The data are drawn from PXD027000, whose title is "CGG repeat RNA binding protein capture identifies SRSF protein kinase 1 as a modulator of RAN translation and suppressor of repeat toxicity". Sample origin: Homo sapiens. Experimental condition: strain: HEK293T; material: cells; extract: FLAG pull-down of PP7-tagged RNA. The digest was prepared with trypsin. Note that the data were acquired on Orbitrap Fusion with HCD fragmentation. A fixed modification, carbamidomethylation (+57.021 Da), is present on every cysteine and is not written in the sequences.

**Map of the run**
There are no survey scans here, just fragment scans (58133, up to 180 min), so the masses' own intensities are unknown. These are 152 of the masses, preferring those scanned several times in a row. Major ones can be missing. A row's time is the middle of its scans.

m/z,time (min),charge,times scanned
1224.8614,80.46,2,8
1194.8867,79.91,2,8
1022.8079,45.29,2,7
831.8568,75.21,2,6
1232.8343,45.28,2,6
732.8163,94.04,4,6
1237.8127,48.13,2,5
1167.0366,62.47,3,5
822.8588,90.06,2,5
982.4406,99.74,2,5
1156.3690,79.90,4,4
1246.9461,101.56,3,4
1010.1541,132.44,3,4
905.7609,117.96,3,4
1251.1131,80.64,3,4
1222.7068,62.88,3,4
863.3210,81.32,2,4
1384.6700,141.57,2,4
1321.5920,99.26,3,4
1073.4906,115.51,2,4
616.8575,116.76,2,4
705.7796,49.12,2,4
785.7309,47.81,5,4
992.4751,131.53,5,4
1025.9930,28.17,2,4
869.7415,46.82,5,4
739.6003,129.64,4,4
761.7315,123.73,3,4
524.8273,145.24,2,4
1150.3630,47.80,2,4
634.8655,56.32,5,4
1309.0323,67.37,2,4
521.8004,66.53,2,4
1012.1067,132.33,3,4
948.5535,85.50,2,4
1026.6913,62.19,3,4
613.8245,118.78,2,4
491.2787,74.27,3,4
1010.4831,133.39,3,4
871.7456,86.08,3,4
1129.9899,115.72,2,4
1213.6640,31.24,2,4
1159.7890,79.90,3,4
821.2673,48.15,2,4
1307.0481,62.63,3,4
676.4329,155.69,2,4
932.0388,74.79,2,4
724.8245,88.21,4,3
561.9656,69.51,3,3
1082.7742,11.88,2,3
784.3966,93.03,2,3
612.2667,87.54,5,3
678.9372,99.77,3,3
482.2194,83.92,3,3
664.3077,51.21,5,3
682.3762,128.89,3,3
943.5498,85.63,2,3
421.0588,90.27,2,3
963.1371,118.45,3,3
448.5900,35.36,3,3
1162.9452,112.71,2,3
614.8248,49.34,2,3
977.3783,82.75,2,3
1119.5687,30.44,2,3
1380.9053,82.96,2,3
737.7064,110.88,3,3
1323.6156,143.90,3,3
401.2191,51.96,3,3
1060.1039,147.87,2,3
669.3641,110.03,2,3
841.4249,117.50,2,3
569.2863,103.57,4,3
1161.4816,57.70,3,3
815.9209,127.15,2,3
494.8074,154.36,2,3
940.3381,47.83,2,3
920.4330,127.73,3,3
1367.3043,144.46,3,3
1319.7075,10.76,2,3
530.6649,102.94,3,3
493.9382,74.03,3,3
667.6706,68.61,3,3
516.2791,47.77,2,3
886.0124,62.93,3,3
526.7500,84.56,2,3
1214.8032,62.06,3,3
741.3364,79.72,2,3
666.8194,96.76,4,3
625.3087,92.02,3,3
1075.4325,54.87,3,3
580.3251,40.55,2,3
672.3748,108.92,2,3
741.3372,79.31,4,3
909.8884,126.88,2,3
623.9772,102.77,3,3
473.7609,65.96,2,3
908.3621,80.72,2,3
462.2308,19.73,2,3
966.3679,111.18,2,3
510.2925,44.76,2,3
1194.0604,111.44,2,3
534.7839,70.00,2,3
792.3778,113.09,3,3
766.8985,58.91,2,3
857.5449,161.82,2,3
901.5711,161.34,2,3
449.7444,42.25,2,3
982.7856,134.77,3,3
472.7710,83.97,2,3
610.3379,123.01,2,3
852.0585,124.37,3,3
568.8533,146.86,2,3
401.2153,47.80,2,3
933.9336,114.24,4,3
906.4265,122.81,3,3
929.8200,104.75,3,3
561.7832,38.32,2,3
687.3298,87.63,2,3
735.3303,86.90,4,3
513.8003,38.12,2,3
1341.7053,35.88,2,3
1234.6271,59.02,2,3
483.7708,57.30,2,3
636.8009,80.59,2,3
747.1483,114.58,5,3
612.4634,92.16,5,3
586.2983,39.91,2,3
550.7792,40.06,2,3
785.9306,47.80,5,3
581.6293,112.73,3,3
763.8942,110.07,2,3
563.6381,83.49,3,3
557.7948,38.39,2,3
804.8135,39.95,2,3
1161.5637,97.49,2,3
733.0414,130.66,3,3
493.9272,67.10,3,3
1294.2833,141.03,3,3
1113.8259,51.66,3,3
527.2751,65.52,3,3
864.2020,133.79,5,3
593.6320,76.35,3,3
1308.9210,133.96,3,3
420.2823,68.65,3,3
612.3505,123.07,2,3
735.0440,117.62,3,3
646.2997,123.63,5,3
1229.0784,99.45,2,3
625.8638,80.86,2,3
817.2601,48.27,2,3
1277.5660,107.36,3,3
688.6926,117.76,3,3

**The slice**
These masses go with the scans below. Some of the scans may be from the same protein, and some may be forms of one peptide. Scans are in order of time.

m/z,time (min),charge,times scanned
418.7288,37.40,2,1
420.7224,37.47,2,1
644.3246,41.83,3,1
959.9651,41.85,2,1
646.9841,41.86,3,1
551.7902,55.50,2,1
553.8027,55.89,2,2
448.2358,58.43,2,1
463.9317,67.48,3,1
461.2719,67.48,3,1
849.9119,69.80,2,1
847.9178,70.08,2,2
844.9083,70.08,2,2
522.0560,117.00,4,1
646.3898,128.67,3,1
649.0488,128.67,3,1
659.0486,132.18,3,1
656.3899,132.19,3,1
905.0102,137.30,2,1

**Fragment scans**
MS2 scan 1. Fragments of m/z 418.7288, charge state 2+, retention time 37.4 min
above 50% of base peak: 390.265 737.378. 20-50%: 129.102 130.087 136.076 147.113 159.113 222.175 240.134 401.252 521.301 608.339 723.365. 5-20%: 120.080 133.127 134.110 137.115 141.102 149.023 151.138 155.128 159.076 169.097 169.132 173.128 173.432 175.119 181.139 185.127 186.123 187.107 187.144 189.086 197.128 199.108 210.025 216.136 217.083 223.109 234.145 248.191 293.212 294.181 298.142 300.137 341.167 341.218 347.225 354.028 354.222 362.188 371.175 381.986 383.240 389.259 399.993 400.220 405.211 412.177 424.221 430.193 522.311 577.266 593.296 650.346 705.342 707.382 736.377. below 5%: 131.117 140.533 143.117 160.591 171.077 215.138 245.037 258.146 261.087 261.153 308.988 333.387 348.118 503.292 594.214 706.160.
Annotation:
mz,ion
151.138,y1 +K[+4.0251]
222.175,y2 +A
293.212,y3 +A
390.265,y4 +P
521.301,y5 +M
261.153,y5(2+)
650.346,y6 +E
737.378,y7 +S
187.107,b2 +VS
133.127,y1-18
134.110,y1-17
169.097,b2-18
298.142,b3-18
159.113,a2
240.134,int. PAA
300.137,int. MPA
371.175,int. MPAA
First choice: VSEMPAAK[+4.0251], 99%

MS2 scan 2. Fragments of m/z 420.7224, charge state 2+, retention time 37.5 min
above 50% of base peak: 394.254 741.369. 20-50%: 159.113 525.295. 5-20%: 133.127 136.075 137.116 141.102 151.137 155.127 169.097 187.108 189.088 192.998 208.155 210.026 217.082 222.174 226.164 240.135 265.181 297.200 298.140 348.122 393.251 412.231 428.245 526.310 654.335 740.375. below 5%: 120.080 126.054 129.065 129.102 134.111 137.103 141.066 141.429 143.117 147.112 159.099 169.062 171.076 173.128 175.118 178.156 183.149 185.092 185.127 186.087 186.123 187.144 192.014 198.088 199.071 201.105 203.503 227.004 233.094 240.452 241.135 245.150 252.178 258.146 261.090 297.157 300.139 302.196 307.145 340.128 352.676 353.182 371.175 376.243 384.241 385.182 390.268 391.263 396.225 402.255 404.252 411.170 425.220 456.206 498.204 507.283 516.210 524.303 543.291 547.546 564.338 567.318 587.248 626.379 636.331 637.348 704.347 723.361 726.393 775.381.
Against scan 1, the neutral mass is about 3.99 Da heavier. Shared peaks include scan 1's b2. Moved by the same mass: scan 1's y1 to 155.127, y2 to 226.164, y3 to 297.200, y4 to 394.254, y5 to 525.295.
Annotation:
mz,ion
155.127,y1 +K[+8.0142]
226.164,y2 +A
297.200,y3 +A
394.254,y4 +P
525.295,y5 +M
654.335,y6 +E
741.369,y7 +S
187.108,b2 +VS
137.116,y1-18
208.155,y2-18
376.243,y4-18
636.331,y6-18
723.361,y7-18
169.097,b2-18
298.140,b3-18
159.113,a2
189.088,int. SE-28
199.071,int. SE-18
217.082,int. SE
233.094,int. EM-28
240.135,int. PAA
261.090,int. EM
300.139,int. MPA
348.122,int. SEM
371.175,int. MPAA
First choice: VSEMPAAK[+8.0142], 99%

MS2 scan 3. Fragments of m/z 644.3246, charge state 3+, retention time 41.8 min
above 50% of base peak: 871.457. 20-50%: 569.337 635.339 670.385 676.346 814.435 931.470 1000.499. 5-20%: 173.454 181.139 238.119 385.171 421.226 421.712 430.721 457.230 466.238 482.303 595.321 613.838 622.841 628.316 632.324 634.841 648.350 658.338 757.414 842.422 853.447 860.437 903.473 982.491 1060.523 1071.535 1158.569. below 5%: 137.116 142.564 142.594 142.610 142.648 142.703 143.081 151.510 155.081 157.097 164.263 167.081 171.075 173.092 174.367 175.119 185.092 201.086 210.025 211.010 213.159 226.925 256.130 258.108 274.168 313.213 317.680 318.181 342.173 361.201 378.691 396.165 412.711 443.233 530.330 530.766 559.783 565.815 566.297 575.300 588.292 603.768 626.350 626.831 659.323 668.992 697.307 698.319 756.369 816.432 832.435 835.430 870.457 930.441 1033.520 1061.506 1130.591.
Annotation:
mz,ion
181.139,y1 +R[+6.0201]
482.303,y4 +STL
569.337,y5 +S
670.385,y6 +T
757.414,y7 +S
814.435,y8 +G
871.457,y9 +G
1000.499,y10 +E
1071.535,y11 +A
1158.569,y12 +S
628.316,y13(2+) +P
421.226,b4
575.300,b6 +PG
676.346,b7 +T
860.437,b9 +PS
430.721,b9(2+)
931.470,b10 +A
466.238,b10(2+)
1060.523,b11 +E
530.766,b11(2+)
853.447,y9-18
982.491,y10-18
658.338,b7-18
659.323,b7-17
756.369,b8-17
378.691,b8-17(2+)
842.422,b9-18
421.712,b9-18(2+)
457.230,b10-18(2+)
648.350,a7
832.435,a9
903.473,a10
155.081,int. PG
157.097,int. PS-28
167.081,int. PS-18
173.092,int. AE-28
185.092,int. PS
201.086,int. AE
238.119,int. PGT-18
256.130,int. PGT
258.108,int. AEG
385.171,int. PSAE
First choice: GNSR[+6.0201]PGTPSAEGGSTSSTLR[+6.0201], 99%

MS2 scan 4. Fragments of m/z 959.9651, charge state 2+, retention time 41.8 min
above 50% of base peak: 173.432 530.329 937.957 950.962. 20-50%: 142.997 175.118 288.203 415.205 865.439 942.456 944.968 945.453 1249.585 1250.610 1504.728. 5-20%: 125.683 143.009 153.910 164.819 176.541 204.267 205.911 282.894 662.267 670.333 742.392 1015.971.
Annotation:
mz,ion
175.118,y1 +R
288.203,y2 +L
865.439,y9
1504.728,y16
415.205,b4
670.333,b7 +PGT
950.962,precursor-18(2+)
First choice: GNSRPGTPSAEGGSTSSTLR, 90%

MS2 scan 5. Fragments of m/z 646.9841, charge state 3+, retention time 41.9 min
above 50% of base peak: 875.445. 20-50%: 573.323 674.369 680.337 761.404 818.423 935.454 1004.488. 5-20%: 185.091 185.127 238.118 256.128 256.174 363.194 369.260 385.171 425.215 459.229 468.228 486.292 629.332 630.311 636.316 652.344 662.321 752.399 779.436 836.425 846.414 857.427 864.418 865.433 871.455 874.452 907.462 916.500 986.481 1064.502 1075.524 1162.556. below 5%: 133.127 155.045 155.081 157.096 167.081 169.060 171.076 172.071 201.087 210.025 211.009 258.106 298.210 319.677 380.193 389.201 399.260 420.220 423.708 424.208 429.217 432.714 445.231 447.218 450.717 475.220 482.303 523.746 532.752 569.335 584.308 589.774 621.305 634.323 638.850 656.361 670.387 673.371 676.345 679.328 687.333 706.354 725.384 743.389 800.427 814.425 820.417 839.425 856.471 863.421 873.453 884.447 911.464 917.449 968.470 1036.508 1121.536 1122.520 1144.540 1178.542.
Annotation:
mz,ion
185.127,y1 +R[+10.0083]
298.210,y2 +L
399.260,y3 +T
486.292,y4 +S
573.323,y5 +S
674.369,y6 +T
761.404,y7 +S
818.423,y8 +G
875.445,y9 +G
1004.488,y10 +E
1075.524,y11 +A
1162.556,y12 +S
630.311,y13(2+) +P
884.447,y18(2+)
172.071,b2 +GN
425.215,b4 +SR[+10.0083]
680.337,b7 +PGT
389.201,b8(2+) +P
864.418,b9 +S
432.714,b9(2+)
935.454,b10 +A
468.228,b10(2+)
1064.502,b11 +E
532.752,b11(2+)
1121.536,b12 +G
1178.542,b13 +G
589.774,b13(2+)
656.361,y6-18
743.389,y7-18
857.427,y9-18
429.217,y9-18(2+)
986.481,y10-18
1144.540,y12-18
621.305,y13-18(2+)
155.045,b2-17
662.321,b7-18
380.193,b8-18(2+)
846.414,b9-18
423.708,b9-18(2+)
917.449,b10-18
459.229,b10-18(2+)
523.746,b11-18(2+)
652.344,a7
836.425,a9
907.462,a10
1036.508,a11
155.081,int. PG
157.096,int. PS-28
167.081,int. PS-18
185.091,int. PS
201.087,int. AE
238.118,int. PGT-18
256.128,int. PGT
258.106,int. AEG
385.171,int. PSAE
424.208,b9-18(2+) M+1
First choice: GNSR[+10.0083]PGTPSAEGGSTSSTLR[+10.0083], 99%

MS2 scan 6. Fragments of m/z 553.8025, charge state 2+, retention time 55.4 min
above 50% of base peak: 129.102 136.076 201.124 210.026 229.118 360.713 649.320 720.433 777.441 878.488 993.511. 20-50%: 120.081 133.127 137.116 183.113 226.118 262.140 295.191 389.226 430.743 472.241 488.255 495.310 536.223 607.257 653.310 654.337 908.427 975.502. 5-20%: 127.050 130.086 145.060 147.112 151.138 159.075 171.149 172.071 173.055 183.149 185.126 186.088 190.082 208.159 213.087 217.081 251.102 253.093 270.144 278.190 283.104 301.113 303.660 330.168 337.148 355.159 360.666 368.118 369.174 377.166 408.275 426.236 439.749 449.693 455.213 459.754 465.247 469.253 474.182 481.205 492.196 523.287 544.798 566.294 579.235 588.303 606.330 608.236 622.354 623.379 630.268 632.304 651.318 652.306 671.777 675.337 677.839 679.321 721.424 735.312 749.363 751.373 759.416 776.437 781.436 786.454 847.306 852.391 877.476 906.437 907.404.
Annotation:
mz,ion
151.138,y1 +K[+4.0251]
208.159,y2 +G
295.191,y3 +S
408.275,y4 +L
495.310,y5 +S
360.713,y7(2+) +PQ
777.441,y8 +G
389.226,y8(2+)
878.488,y9 +T
439.749,y9(2+)
993.511,y10 +D
229.118,b2 +LD
330.168,b3 +T
133.127,y1-18
606.330,y6-17
759.416,y8-18
430.743,y9-18(2+)
975.502,y10-18
488.255,y10-18(2+)
369.174,b4-18
201.124,a2
544.798,precursor-18(2+)
127.050,int. SG-18
145.060,int. SG
159.075,int. TG
217.081,int. DT
226.118,int. PQ
426.236,int. PQSL
First choice: LDTGPQSLSGK[+4.0251], 99%

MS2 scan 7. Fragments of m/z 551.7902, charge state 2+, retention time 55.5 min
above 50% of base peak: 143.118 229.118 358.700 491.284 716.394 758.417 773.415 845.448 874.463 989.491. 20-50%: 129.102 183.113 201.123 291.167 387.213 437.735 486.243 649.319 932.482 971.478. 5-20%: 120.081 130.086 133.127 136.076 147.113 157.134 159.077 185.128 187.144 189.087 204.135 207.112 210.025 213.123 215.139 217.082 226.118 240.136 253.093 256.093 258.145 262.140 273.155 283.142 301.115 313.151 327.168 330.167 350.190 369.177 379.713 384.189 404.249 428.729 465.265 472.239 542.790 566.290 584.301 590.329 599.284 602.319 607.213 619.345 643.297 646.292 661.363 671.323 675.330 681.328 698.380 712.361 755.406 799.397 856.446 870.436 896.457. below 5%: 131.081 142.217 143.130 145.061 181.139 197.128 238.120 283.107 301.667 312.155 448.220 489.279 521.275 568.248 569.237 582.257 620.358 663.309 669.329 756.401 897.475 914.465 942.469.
Compared with scan 6, the neutral mass is about 4.02 Da lighter. The peaks in common include scan 6's b2 and b3. Shifted by that mass: scan 6's y1 to 147.113, y2 to 204.135, y3 to 291.167, y4 to 404.249, y5 to 491.284.
Annotation:
mz,ion
147.113,y1 +K
204.135,y2 +G
291.167,y3 +S
404.249,y4 +L
491.284,y5 +S
619.345,y6 +Q
716.394,y7 +P
358.700,y7(2+)
773.415,y8 +G
387.213,y8(2+)
874.463,y9 +T
437.735,y9(2+)
989.491,y10 +D
229.118,b2 +LD
330.167,b3 +T
129.102,y1-18
130.086,y1-17
273.155,y3-18
602.319,y6-17
698.380,y7-18
350.190,y7-17(2+)
755.406,y8-18
856.446,y9-18
428.729,y9-18(2+)
971.478,y10-18
486.243,y10-18(2+)
312.155,b3-18
369.177,b4-18
681.328,b7-18
201.123,a2
542.790,precursor-18(2+)
131.081,int. TG-28
145.061,int. SG
159.077,int. TG
189.087,int. DT-28
217.082,int. DT
226.118,int. PQ
240.136,int. LSG-18
258.145,int. LSG
283.142,int. GPQ
313.151,int. PQS
384.189,int. TGPQ
First choice: LDTGPQSLSGK, 99%

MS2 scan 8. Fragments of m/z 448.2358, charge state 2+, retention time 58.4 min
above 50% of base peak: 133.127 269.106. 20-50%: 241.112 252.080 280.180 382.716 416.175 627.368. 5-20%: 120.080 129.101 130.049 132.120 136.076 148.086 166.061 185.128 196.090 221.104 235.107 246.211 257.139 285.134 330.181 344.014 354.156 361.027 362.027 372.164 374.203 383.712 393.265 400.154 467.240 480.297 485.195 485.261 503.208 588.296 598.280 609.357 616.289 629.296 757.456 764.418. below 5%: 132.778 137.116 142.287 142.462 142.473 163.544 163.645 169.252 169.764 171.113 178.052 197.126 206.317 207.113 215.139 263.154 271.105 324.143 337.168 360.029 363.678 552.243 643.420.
Annotation:
mz,ion
280.180,y2 +K[+4.0251]E
393.265,y3 +L
480.297,y4 +S
627.368,y5 +F
764.418,y6 +H
382.716,y6(2+)
269.106,b2 +MH
416.175,b3 +F
503.208,b4 +S
616.289,b5 +L
130.049,y1-18
263.154,y2-17
609.357,y5-18
374.203,y6-17(2+)
485.195,b4-18
598.280,b5-18
241.112,a2
588.296,a5
207.113,int. FS-28
235.107,int. FS
246.211,int. LK[+4.0251]
257.139,int. HF-28
285.134,int. HF
354.156,int. HFS-18
372.164,int. HFS
120.080,imm. F
First choice: MHFSLK[+4.0251]E, 99%

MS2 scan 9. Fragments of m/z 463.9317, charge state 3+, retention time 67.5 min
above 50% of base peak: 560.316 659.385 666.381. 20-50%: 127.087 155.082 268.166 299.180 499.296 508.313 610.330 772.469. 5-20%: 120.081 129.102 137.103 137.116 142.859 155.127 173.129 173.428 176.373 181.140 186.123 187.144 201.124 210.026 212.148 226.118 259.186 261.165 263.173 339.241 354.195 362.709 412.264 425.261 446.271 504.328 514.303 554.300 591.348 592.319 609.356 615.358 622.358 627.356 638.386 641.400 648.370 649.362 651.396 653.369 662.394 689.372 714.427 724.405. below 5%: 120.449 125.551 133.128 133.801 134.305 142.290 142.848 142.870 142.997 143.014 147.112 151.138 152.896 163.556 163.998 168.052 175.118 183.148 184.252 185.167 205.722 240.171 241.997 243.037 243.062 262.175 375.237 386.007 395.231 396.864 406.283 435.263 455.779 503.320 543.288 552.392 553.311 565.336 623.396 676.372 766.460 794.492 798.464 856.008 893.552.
Annotation:
mz,ion
155.127,y1 +K[+8.0142]
212.148,y2 +G
299.180,y3 +S
412.264,y4 +L
499.296,y5 +S
627.356,y6 +Q
724.405,y7 +P
362.709,y7(2+)
508.313,b4
609.356,b5 +T
666.381,b6 +G
137.116,y1-18
610.330,y6-17
354.195,y7-17(2+)
263.173,b2-17
591.348,b5-18
648.370,b6-18
638.386,a6
First choice: LR[+10.0083]LDTGPQSLSGK[+8.0142], 99%

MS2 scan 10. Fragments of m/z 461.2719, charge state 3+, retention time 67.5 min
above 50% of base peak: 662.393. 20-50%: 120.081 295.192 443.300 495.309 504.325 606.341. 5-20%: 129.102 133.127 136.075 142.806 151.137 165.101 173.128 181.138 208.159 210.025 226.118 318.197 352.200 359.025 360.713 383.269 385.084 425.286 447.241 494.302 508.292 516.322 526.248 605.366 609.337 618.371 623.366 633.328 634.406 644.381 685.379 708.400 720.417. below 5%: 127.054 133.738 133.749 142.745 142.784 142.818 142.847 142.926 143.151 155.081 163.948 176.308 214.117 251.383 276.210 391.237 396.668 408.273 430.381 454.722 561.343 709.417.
Compared with scan 6, the neutral mass is about 275.20 Da heavier. Shared peaks include that scan's y1, y2, y3, y4, y5 and y7(2+). Moved by the same mass: scan 6's b2 to 504.325 (b4 here), b3 to 605.366 (b5 here).
Annotation:
mz,ion
151.137,y1 +K[+4.0251]
208.159,y2 +G
295.192,y3 +S
408.273,y4 +L
495.309,y5 +S
623.366,y6 +Q
720.417,y7 +P
360.713,y7(2+)
276.210,b2 +LR[+6.0201]
504.325,b4 +LD
605.366,b5 +T
662.393,b6 +G
133.127,y1-18
606.341,y6-17
352.200,y7-17(2+)
644.381,b6-18
155.081,int. GP
226.118,int. PQ
391.237,int. R[+6.0201]LD
First choice: LR[+6.0201]LDTGPQSLSGK[+4.0251], 99%

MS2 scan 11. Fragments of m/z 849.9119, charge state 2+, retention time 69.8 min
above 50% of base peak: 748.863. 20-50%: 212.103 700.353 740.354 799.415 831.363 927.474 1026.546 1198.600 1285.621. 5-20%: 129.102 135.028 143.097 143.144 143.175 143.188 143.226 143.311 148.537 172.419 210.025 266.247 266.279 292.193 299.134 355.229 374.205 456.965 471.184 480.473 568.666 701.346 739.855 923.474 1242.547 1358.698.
Annotation:
mz,ion
355.229,y3 +AVR[+10.0083]
700.353,y6 +TED
799.415,y7 +V
927.474,y8 +Q
1026.546,y9 +V
1198.600,y11 +GD
1285.621,y12 +S
748.863,y14(2+) +PN
739.855,y14-18(2+)
740.354,y14-17(2+)
212.103,int. PN
299.134,int. PNS
471.184,int. PNSGD
First choice: TTPNSGDVQVTEDAVR[+10.0083], 99%

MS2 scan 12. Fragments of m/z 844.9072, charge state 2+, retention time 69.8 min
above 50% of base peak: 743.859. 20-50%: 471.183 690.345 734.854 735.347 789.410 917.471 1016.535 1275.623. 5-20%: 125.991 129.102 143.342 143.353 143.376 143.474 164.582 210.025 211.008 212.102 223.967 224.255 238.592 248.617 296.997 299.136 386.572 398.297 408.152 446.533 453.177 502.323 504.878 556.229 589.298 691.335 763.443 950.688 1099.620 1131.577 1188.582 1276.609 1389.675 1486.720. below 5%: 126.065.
Against scan 11, this peptide measures about 10.01 Da lighter. Moved by the same mass: that scan's y6 to 690.345, y7 to 789.410, y8 to 917.471, y9 to 1016.535, y11 to 1188.582.
Annotation:
mz,ion
589.298,y5
690.345,y6 +T
789.410,y7 +V
917.471,y8 +Q
1016.535,y9 +V
1131.577,y10 +D
1188.582,y11 +G
1275.623,y12 +S
1389.675,y13 +N
1486.720,y14 +P
743.859,y14(2+)
734.854,y14-18(2+)
735.347,y14-17(2+)
299.136,int. PNS
471.183,int. PNSGD
First choice: TTPNSGDVQVTEDAVR, 99%

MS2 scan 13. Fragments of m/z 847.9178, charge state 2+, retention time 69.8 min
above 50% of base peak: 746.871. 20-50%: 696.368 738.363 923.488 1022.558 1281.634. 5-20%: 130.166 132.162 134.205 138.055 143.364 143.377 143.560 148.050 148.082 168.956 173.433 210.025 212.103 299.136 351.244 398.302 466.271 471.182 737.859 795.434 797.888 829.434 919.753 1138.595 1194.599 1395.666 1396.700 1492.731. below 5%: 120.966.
Compared with scan 12, the neutral mass is about 6.02 Da heavier. Moved by the same mass: scan 12's y6 to 696.368, y7 to 795.434, y8 to 923.488, y9 to 1022.558, y11 to 1194.599.
Annotation:
mz,ion
351.244,y3 +AVR[+6.0201]
466.271,y4 +D
696.368,y6 +TE
795.434,y7 +V
923.488,y8 +Q
1022.558,y9 +V
1194.599,y11 +GD
1281.634,y12 +S
1395.666,y13 +N
1492.731,y14 +P
746.871,y14(2+)
737.859,y14-18(2+)
738.363,y14-17(2+)
212.103,int. PN
299.136,int. PNS
471.182,int. PNSGD
First choice: TTPNSGDVQVTEDAVR[+6.0201], 99%

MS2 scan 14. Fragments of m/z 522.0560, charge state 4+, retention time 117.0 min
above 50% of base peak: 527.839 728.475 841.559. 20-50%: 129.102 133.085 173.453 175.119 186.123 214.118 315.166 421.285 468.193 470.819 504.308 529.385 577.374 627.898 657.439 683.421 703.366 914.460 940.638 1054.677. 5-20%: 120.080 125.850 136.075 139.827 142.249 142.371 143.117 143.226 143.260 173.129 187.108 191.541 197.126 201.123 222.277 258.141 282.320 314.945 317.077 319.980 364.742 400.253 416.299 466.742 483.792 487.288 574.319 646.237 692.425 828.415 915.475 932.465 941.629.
Annotation:
mz,ion
175.119,y1 +R
416.299,y3 +LK
529.385,y4 +I
657.439,y5 +Q
728.475,y6 +A
364.742,y6(2+)
841.559,y7 +L
421.285,y7(2+)
940.638,y8 +V
470.819,y8(2+)
1054.677,y9 +N
527.839,y9(2+)
577.374,y10(2+) +V
627.898,y11(2+) +T
400.253,b4
487.288,b5 +S
574.319,b6 +S
703.366,b7 +E
932.465,b9 +QT
466.742,b9(2+)
683.421,y12-17(2+)
914.460,b9-18
173.129,int. LS-28
186.123,int. VN-28
201.123,int. LS
214.118,int. VN
315.166,int. TVN
First choice: KTGLSSEQTVNVLAQILKR, 99%

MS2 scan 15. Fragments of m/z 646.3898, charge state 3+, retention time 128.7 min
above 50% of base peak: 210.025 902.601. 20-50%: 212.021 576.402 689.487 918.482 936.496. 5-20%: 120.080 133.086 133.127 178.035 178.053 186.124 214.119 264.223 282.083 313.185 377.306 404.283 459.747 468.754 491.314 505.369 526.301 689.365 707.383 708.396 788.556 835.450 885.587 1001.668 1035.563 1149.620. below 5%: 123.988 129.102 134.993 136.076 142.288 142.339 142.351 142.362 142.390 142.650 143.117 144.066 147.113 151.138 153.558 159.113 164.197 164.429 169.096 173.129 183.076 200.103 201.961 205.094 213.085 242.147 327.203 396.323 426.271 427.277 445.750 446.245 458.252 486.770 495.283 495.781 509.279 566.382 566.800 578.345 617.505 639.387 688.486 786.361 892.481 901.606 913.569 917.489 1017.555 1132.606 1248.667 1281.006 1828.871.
Annotation:
mz,ion
151.138,y1 +K[+4.0251]
264.223,y2 +L
377.306,y3 +I
505.369,y4 +Q
576.402,y5 +A
689.487,y6 +L
788.556,y7 +V
902.601,y8 +N
1001.668,y9 +V
404.283,b4
491.314,b5 +S
578.345,b6 +S
707.383,b7 +E
835.450,b8 +Q
936.496,b9 +T
468.754,b9(2+)
1035.563,b10 +V
1149.620,b11 +N
1248.667,b12 +V
133.127,y1-18
918.482,b9-18
459.747,b9-18(2+)
1017.555,b10-18
509.279,b10-18(2+)
566.800,b11-17(2+)
708.396,b14-17(2+)
186.124,int. VN-28
200.103,int. AQ
214.119,int. VN
327.203,int. NVL
426.271,int. VNVL
First choice: K[+4.0251]TGLSSEQTVNVLAQILK[+4.0251], 99%

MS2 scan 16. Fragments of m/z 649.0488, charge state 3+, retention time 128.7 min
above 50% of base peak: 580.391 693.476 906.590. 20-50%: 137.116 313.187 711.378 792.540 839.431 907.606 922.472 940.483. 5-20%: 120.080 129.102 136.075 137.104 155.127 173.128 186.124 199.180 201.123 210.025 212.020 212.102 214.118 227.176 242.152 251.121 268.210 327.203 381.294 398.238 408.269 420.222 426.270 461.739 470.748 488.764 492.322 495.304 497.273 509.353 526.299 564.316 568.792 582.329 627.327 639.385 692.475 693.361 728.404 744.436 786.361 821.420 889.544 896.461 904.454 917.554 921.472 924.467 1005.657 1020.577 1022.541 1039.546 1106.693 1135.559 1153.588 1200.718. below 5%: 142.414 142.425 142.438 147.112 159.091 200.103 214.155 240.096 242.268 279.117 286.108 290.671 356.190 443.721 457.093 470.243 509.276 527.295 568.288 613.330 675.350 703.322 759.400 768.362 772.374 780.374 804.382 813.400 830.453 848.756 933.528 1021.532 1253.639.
Annotation:
mz,ion
155.127,y1 +K[+8.0142]
268.210,y2 +L
381.294,y3 +I
509.353,y4 +Q
580.391,y5 +A
693.476,y6 +L
792.540,y7 +V
906.590,y8 +N
1005.657,y9 +V
1106.693,y10 +T
408.269,b4
495.304,b5 +S
582.329,b6 +S
711.378,b7 +E
356.190,b7(2+)
839.431,b8 +Q
420.222,b8(2+)
940.483,b9 +T
470.748,b9(2+)
1039.546,b10 +V
1153.588,b11 +N
137.116,y1-18
492.322,y4-17
889.544,y8-17
564.316,b6-18
693.361,b7-18
821.420,b8-18
922.472,b9-18
461.739,b9-18(2+)
1021.532,b10-18
1022.541,b10-17
568.288,b11-18(2+)
568.792,b11-17(2+)
830.453,b16-18(2+)
173.128,int. LS-28
186.124,int. VN-28
199.180,int. IL-28
200.103,int. AQ
201.123,int. LS
214.118,int. VN
214.155,int. QI-28
227.176,int. IL
242.152,int. QI
313.187,int. VNV
327.203,int. NVL
398.238,int. NVLA
426.270,int. VNVL
First choice: K[+8.0142]TGLSSEQTVNVLAQILK[+8.0142], 99%

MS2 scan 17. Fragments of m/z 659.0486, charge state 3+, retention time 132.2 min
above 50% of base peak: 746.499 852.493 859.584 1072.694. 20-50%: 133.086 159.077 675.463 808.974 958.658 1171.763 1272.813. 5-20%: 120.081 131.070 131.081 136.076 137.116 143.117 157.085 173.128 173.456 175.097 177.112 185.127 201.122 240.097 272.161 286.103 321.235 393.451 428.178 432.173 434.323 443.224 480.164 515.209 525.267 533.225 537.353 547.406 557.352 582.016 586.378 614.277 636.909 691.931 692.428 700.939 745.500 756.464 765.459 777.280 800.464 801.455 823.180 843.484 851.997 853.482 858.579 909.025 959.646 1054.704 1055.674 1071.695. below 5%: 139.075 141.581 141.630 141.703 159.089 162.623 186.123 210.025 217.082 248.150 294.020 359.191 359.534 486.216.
Annotation:
mz,ion
185.127,y1 +R[+10.0083]
321.235,y2 +K[+8.0142]
434.323,y3 +L
547.406,y4 +I
675.463,y5 +Q
746.499,y6 +A
859.584,y7 +L
958.658,y8 +V
1072.694,y9 +N
1171.763,y10 +V
1272.813,y11 +T
636.909,y11(2+)
700.939,y12(2+) +Q
765.459,y13(2+) +E
808.974,y14(2+) +S
852.493,y15(2+) +S
909.025,y16(2+) +L
159.077,b2 +TG
272.161,b3 +L
359.191,b4 +S
1055.674,y9-17
691.931,y12-18(2+)
692.428,y12-17(2+)
800.464,y14-17(2+)
843.484,y15-18(2+)
131.081,a2
173.128,int. LS-28
201.122,int. LS
217.082,int. SE
432.173,int. SSEQ
443.224,int. QTVN
First choice: TGLSSEQTVNVLAQILK[+8.0142]R[+10.0083], 99%

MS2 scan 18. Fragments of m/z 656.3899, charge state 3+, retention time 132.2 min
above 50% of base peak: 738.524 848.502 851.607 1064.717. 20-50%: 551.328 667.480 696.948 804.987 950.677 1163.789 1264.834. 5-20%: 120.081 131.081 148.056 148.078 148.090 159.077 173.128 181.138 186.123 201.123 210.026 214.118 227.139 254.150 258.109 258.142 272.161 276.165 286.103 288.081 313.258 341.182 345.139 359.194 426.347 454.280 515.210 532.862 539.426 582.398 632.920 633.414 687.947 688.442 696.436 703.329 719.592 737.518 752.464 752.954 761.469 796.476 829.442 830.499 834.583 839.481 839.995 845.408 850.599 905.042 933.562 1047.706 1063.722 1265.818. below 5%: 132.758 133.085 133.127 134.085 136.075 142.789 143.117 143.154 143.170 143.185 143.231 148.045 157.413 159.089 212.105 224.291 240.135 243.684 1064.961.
Compared with scan 17, this peptide measures about 7.98 Da lighter. The peaks in common include scan 17's b2, b3 and b4. Shifted by that mass: scan 17's y2 to 313.258, y3 to 426.347, y4 to 539.426, y5 to 667.480, y6 to 738.524.
Annotation:
mz,ion
181.138,y1 +R[+6.0201]
313.258,y2 +K[+4.0251]
426.347,y3 +L
539.426,y4 +I
667.480,y5 +Q
738.524,y6 +A
851.607,y7 +L
950.677,y8 +V
1064.717,y9 +N
532.862,y9(2+)
1163.789,y10 +V
582.398,y10(2+)
1264.834,y11 +T
632.920,y11(2+)
696.948,y12(2+) +Q
761.469,y13(2+) +E
804.987,y14(2+) +S
848.502,y15(2+) +S
905.042,y16(2+) +L
933.562,y17(2+) +G
159.077,b2 +TG
272.161,b3 +L
359.194,b4 +S
703.329,b7 +SEQ
834.583,y7-17
1047.706,y9-17
687.947,y12-18(2+)
688.442,y12-17(2+)
752.464,y13-18(2+)
752.954,y13-17(2+)
796.476,y14-17(2+)
839.995,y15-17(2+)
254.150,b3-18
341.182,b4-18
131.081,a2
173.128,int. LS-28
186.123,int. VN-28
201.123,int. LS
214.118,int. VN
240.135,int. GLS-18
258.109,int. EQ
258.142,int. GLS
345.139,int. SEQ
First choice: TGLSSEQTVNVLAQILK[+4.0251]R[+6.0201], 99%

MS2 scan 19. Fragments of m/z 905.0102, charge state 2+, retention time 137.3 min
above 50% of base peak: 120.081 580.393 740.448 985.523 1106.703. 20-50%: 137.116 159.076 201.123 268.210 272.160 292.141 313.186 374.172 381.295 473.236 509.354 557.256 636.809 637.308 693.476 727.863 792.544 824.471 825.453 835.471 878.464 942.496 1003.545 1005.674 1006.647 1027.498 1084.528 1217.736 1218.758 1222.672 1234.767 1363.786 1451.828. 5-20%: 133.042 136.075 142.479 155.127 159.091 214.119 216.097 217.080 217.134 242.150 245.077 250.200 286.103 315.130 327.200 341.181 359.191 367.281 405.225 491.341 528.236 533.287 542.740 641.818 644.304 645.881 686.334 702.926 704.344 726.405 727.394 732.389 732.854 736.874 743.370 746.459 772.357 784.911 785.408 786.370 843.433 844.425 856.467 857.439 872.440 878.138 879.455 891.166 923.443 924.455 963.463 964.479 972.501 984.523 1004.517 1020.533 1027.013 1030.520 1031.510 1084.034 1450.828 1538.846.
Relative to scan 16, the neutral mass is about 136.12 Da lighter. Shared peaks include that scan's y1, y2, y3, y4, y5, y6, y7 and y10. Shifted by that mass: that scan's b5 to 359.191 (b4 here).
Annotation:
mz,ion
155.127,y1 +K[+8.0142]
268.210,y2 +L
381.295,y3 +I
509.354,y4 +Q
580.393,y5 +A
693.476,y6 +L
792.544,y7 +V
1106.703,y10 +TVN
1234.767,y11 +Q
1450.828,y13 +SE
159.076,b2 +TG
272.160,b3 +L
359.191,b4 +S
137.116,y1-18
250.200,y2-18
491.341,y4-18
1217.736,y11-17
341.181,b4-18
557.256,b6-18
786.370,b8-18
313.186,int. VNV
327.200,int. NVL
First choice: TGLSSEQTVNVLAQILK[+8.0142], 99%

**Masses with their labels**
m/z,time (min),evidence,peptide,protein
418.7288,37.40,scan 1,VSEMPAAK[+4.0251],GTF2F1
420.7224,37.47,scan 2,VSEMPAAK[+8.0142],GTF2F1
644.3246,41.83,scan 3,GNSR[+6.0201]PGTPSAEGGSTSSTLR[+6.0201],GTF2F1
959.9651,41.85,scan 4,GNSRPGTPSAEGGSTSSTLR,GTF2F1
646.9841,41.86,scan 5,GNSR[+10.0083]PGTPSAEGGSTSSTLR[+10.0083],GTF2F1
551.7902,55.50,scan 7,LDTGPQSLSGK,GTF2F1
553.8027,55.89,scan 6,LDTGPQSLSGK[+4.0251],GTF2F1
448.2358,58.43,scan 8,MHFSLK[+4.0251]E,GTF2F1
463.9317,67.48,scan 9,LR[+10.0083]LDTGPQSLSGK[+8.0142],GTF2F1
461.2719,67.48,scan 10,LR[+6.0201]LDTGPQSLSGK[+4.0251],GTF2F1
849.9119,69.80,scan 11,TTPNSGDVQVTEDAVR[+10.0083],GTF2F1
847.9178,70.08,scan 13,TTPNSGDVQVTEDAVR[+6.0201],GTF2F1
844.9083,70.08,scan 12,TTPNSGDVQVTEDAVR,GTF2F1
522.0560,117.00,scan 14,KTGLSSEQTVNVLAQILKR,GTF2F1
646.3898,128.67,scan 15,K[+4.0251]TGLSSEQTVNVLAQILK[+4.0251],GTF2F1
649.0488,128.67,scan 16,K[+8.0142]TGLSSEQTVNVLAQILK[+8.0142],GTF2F1
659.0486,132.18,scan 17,TGLSSEQTVNVLAQILK[+8.0142]R[+10.0083],GTF2F1
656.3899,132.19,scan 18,TGLSSEQTVNVLAQILK[+4.0251]R[+6.0201],GTF2F1
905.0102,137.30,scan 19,TGLSSEQTVNVLAQILK[+8.0142],GTF2F1

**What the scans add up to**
- Scans 1, 2, 3, 4, 5, 6, 7, 8, 9, 10, 11, 12, 13, 14, 15, 16, 17, 18 and 19: 10 peptides of General transcription factor IIF subunit 1 (GTF2F1, P35269). These scans cover residues 383-402, 414-421, 423-435, 445-460, 481-499 and 511-517 of its 517 residues.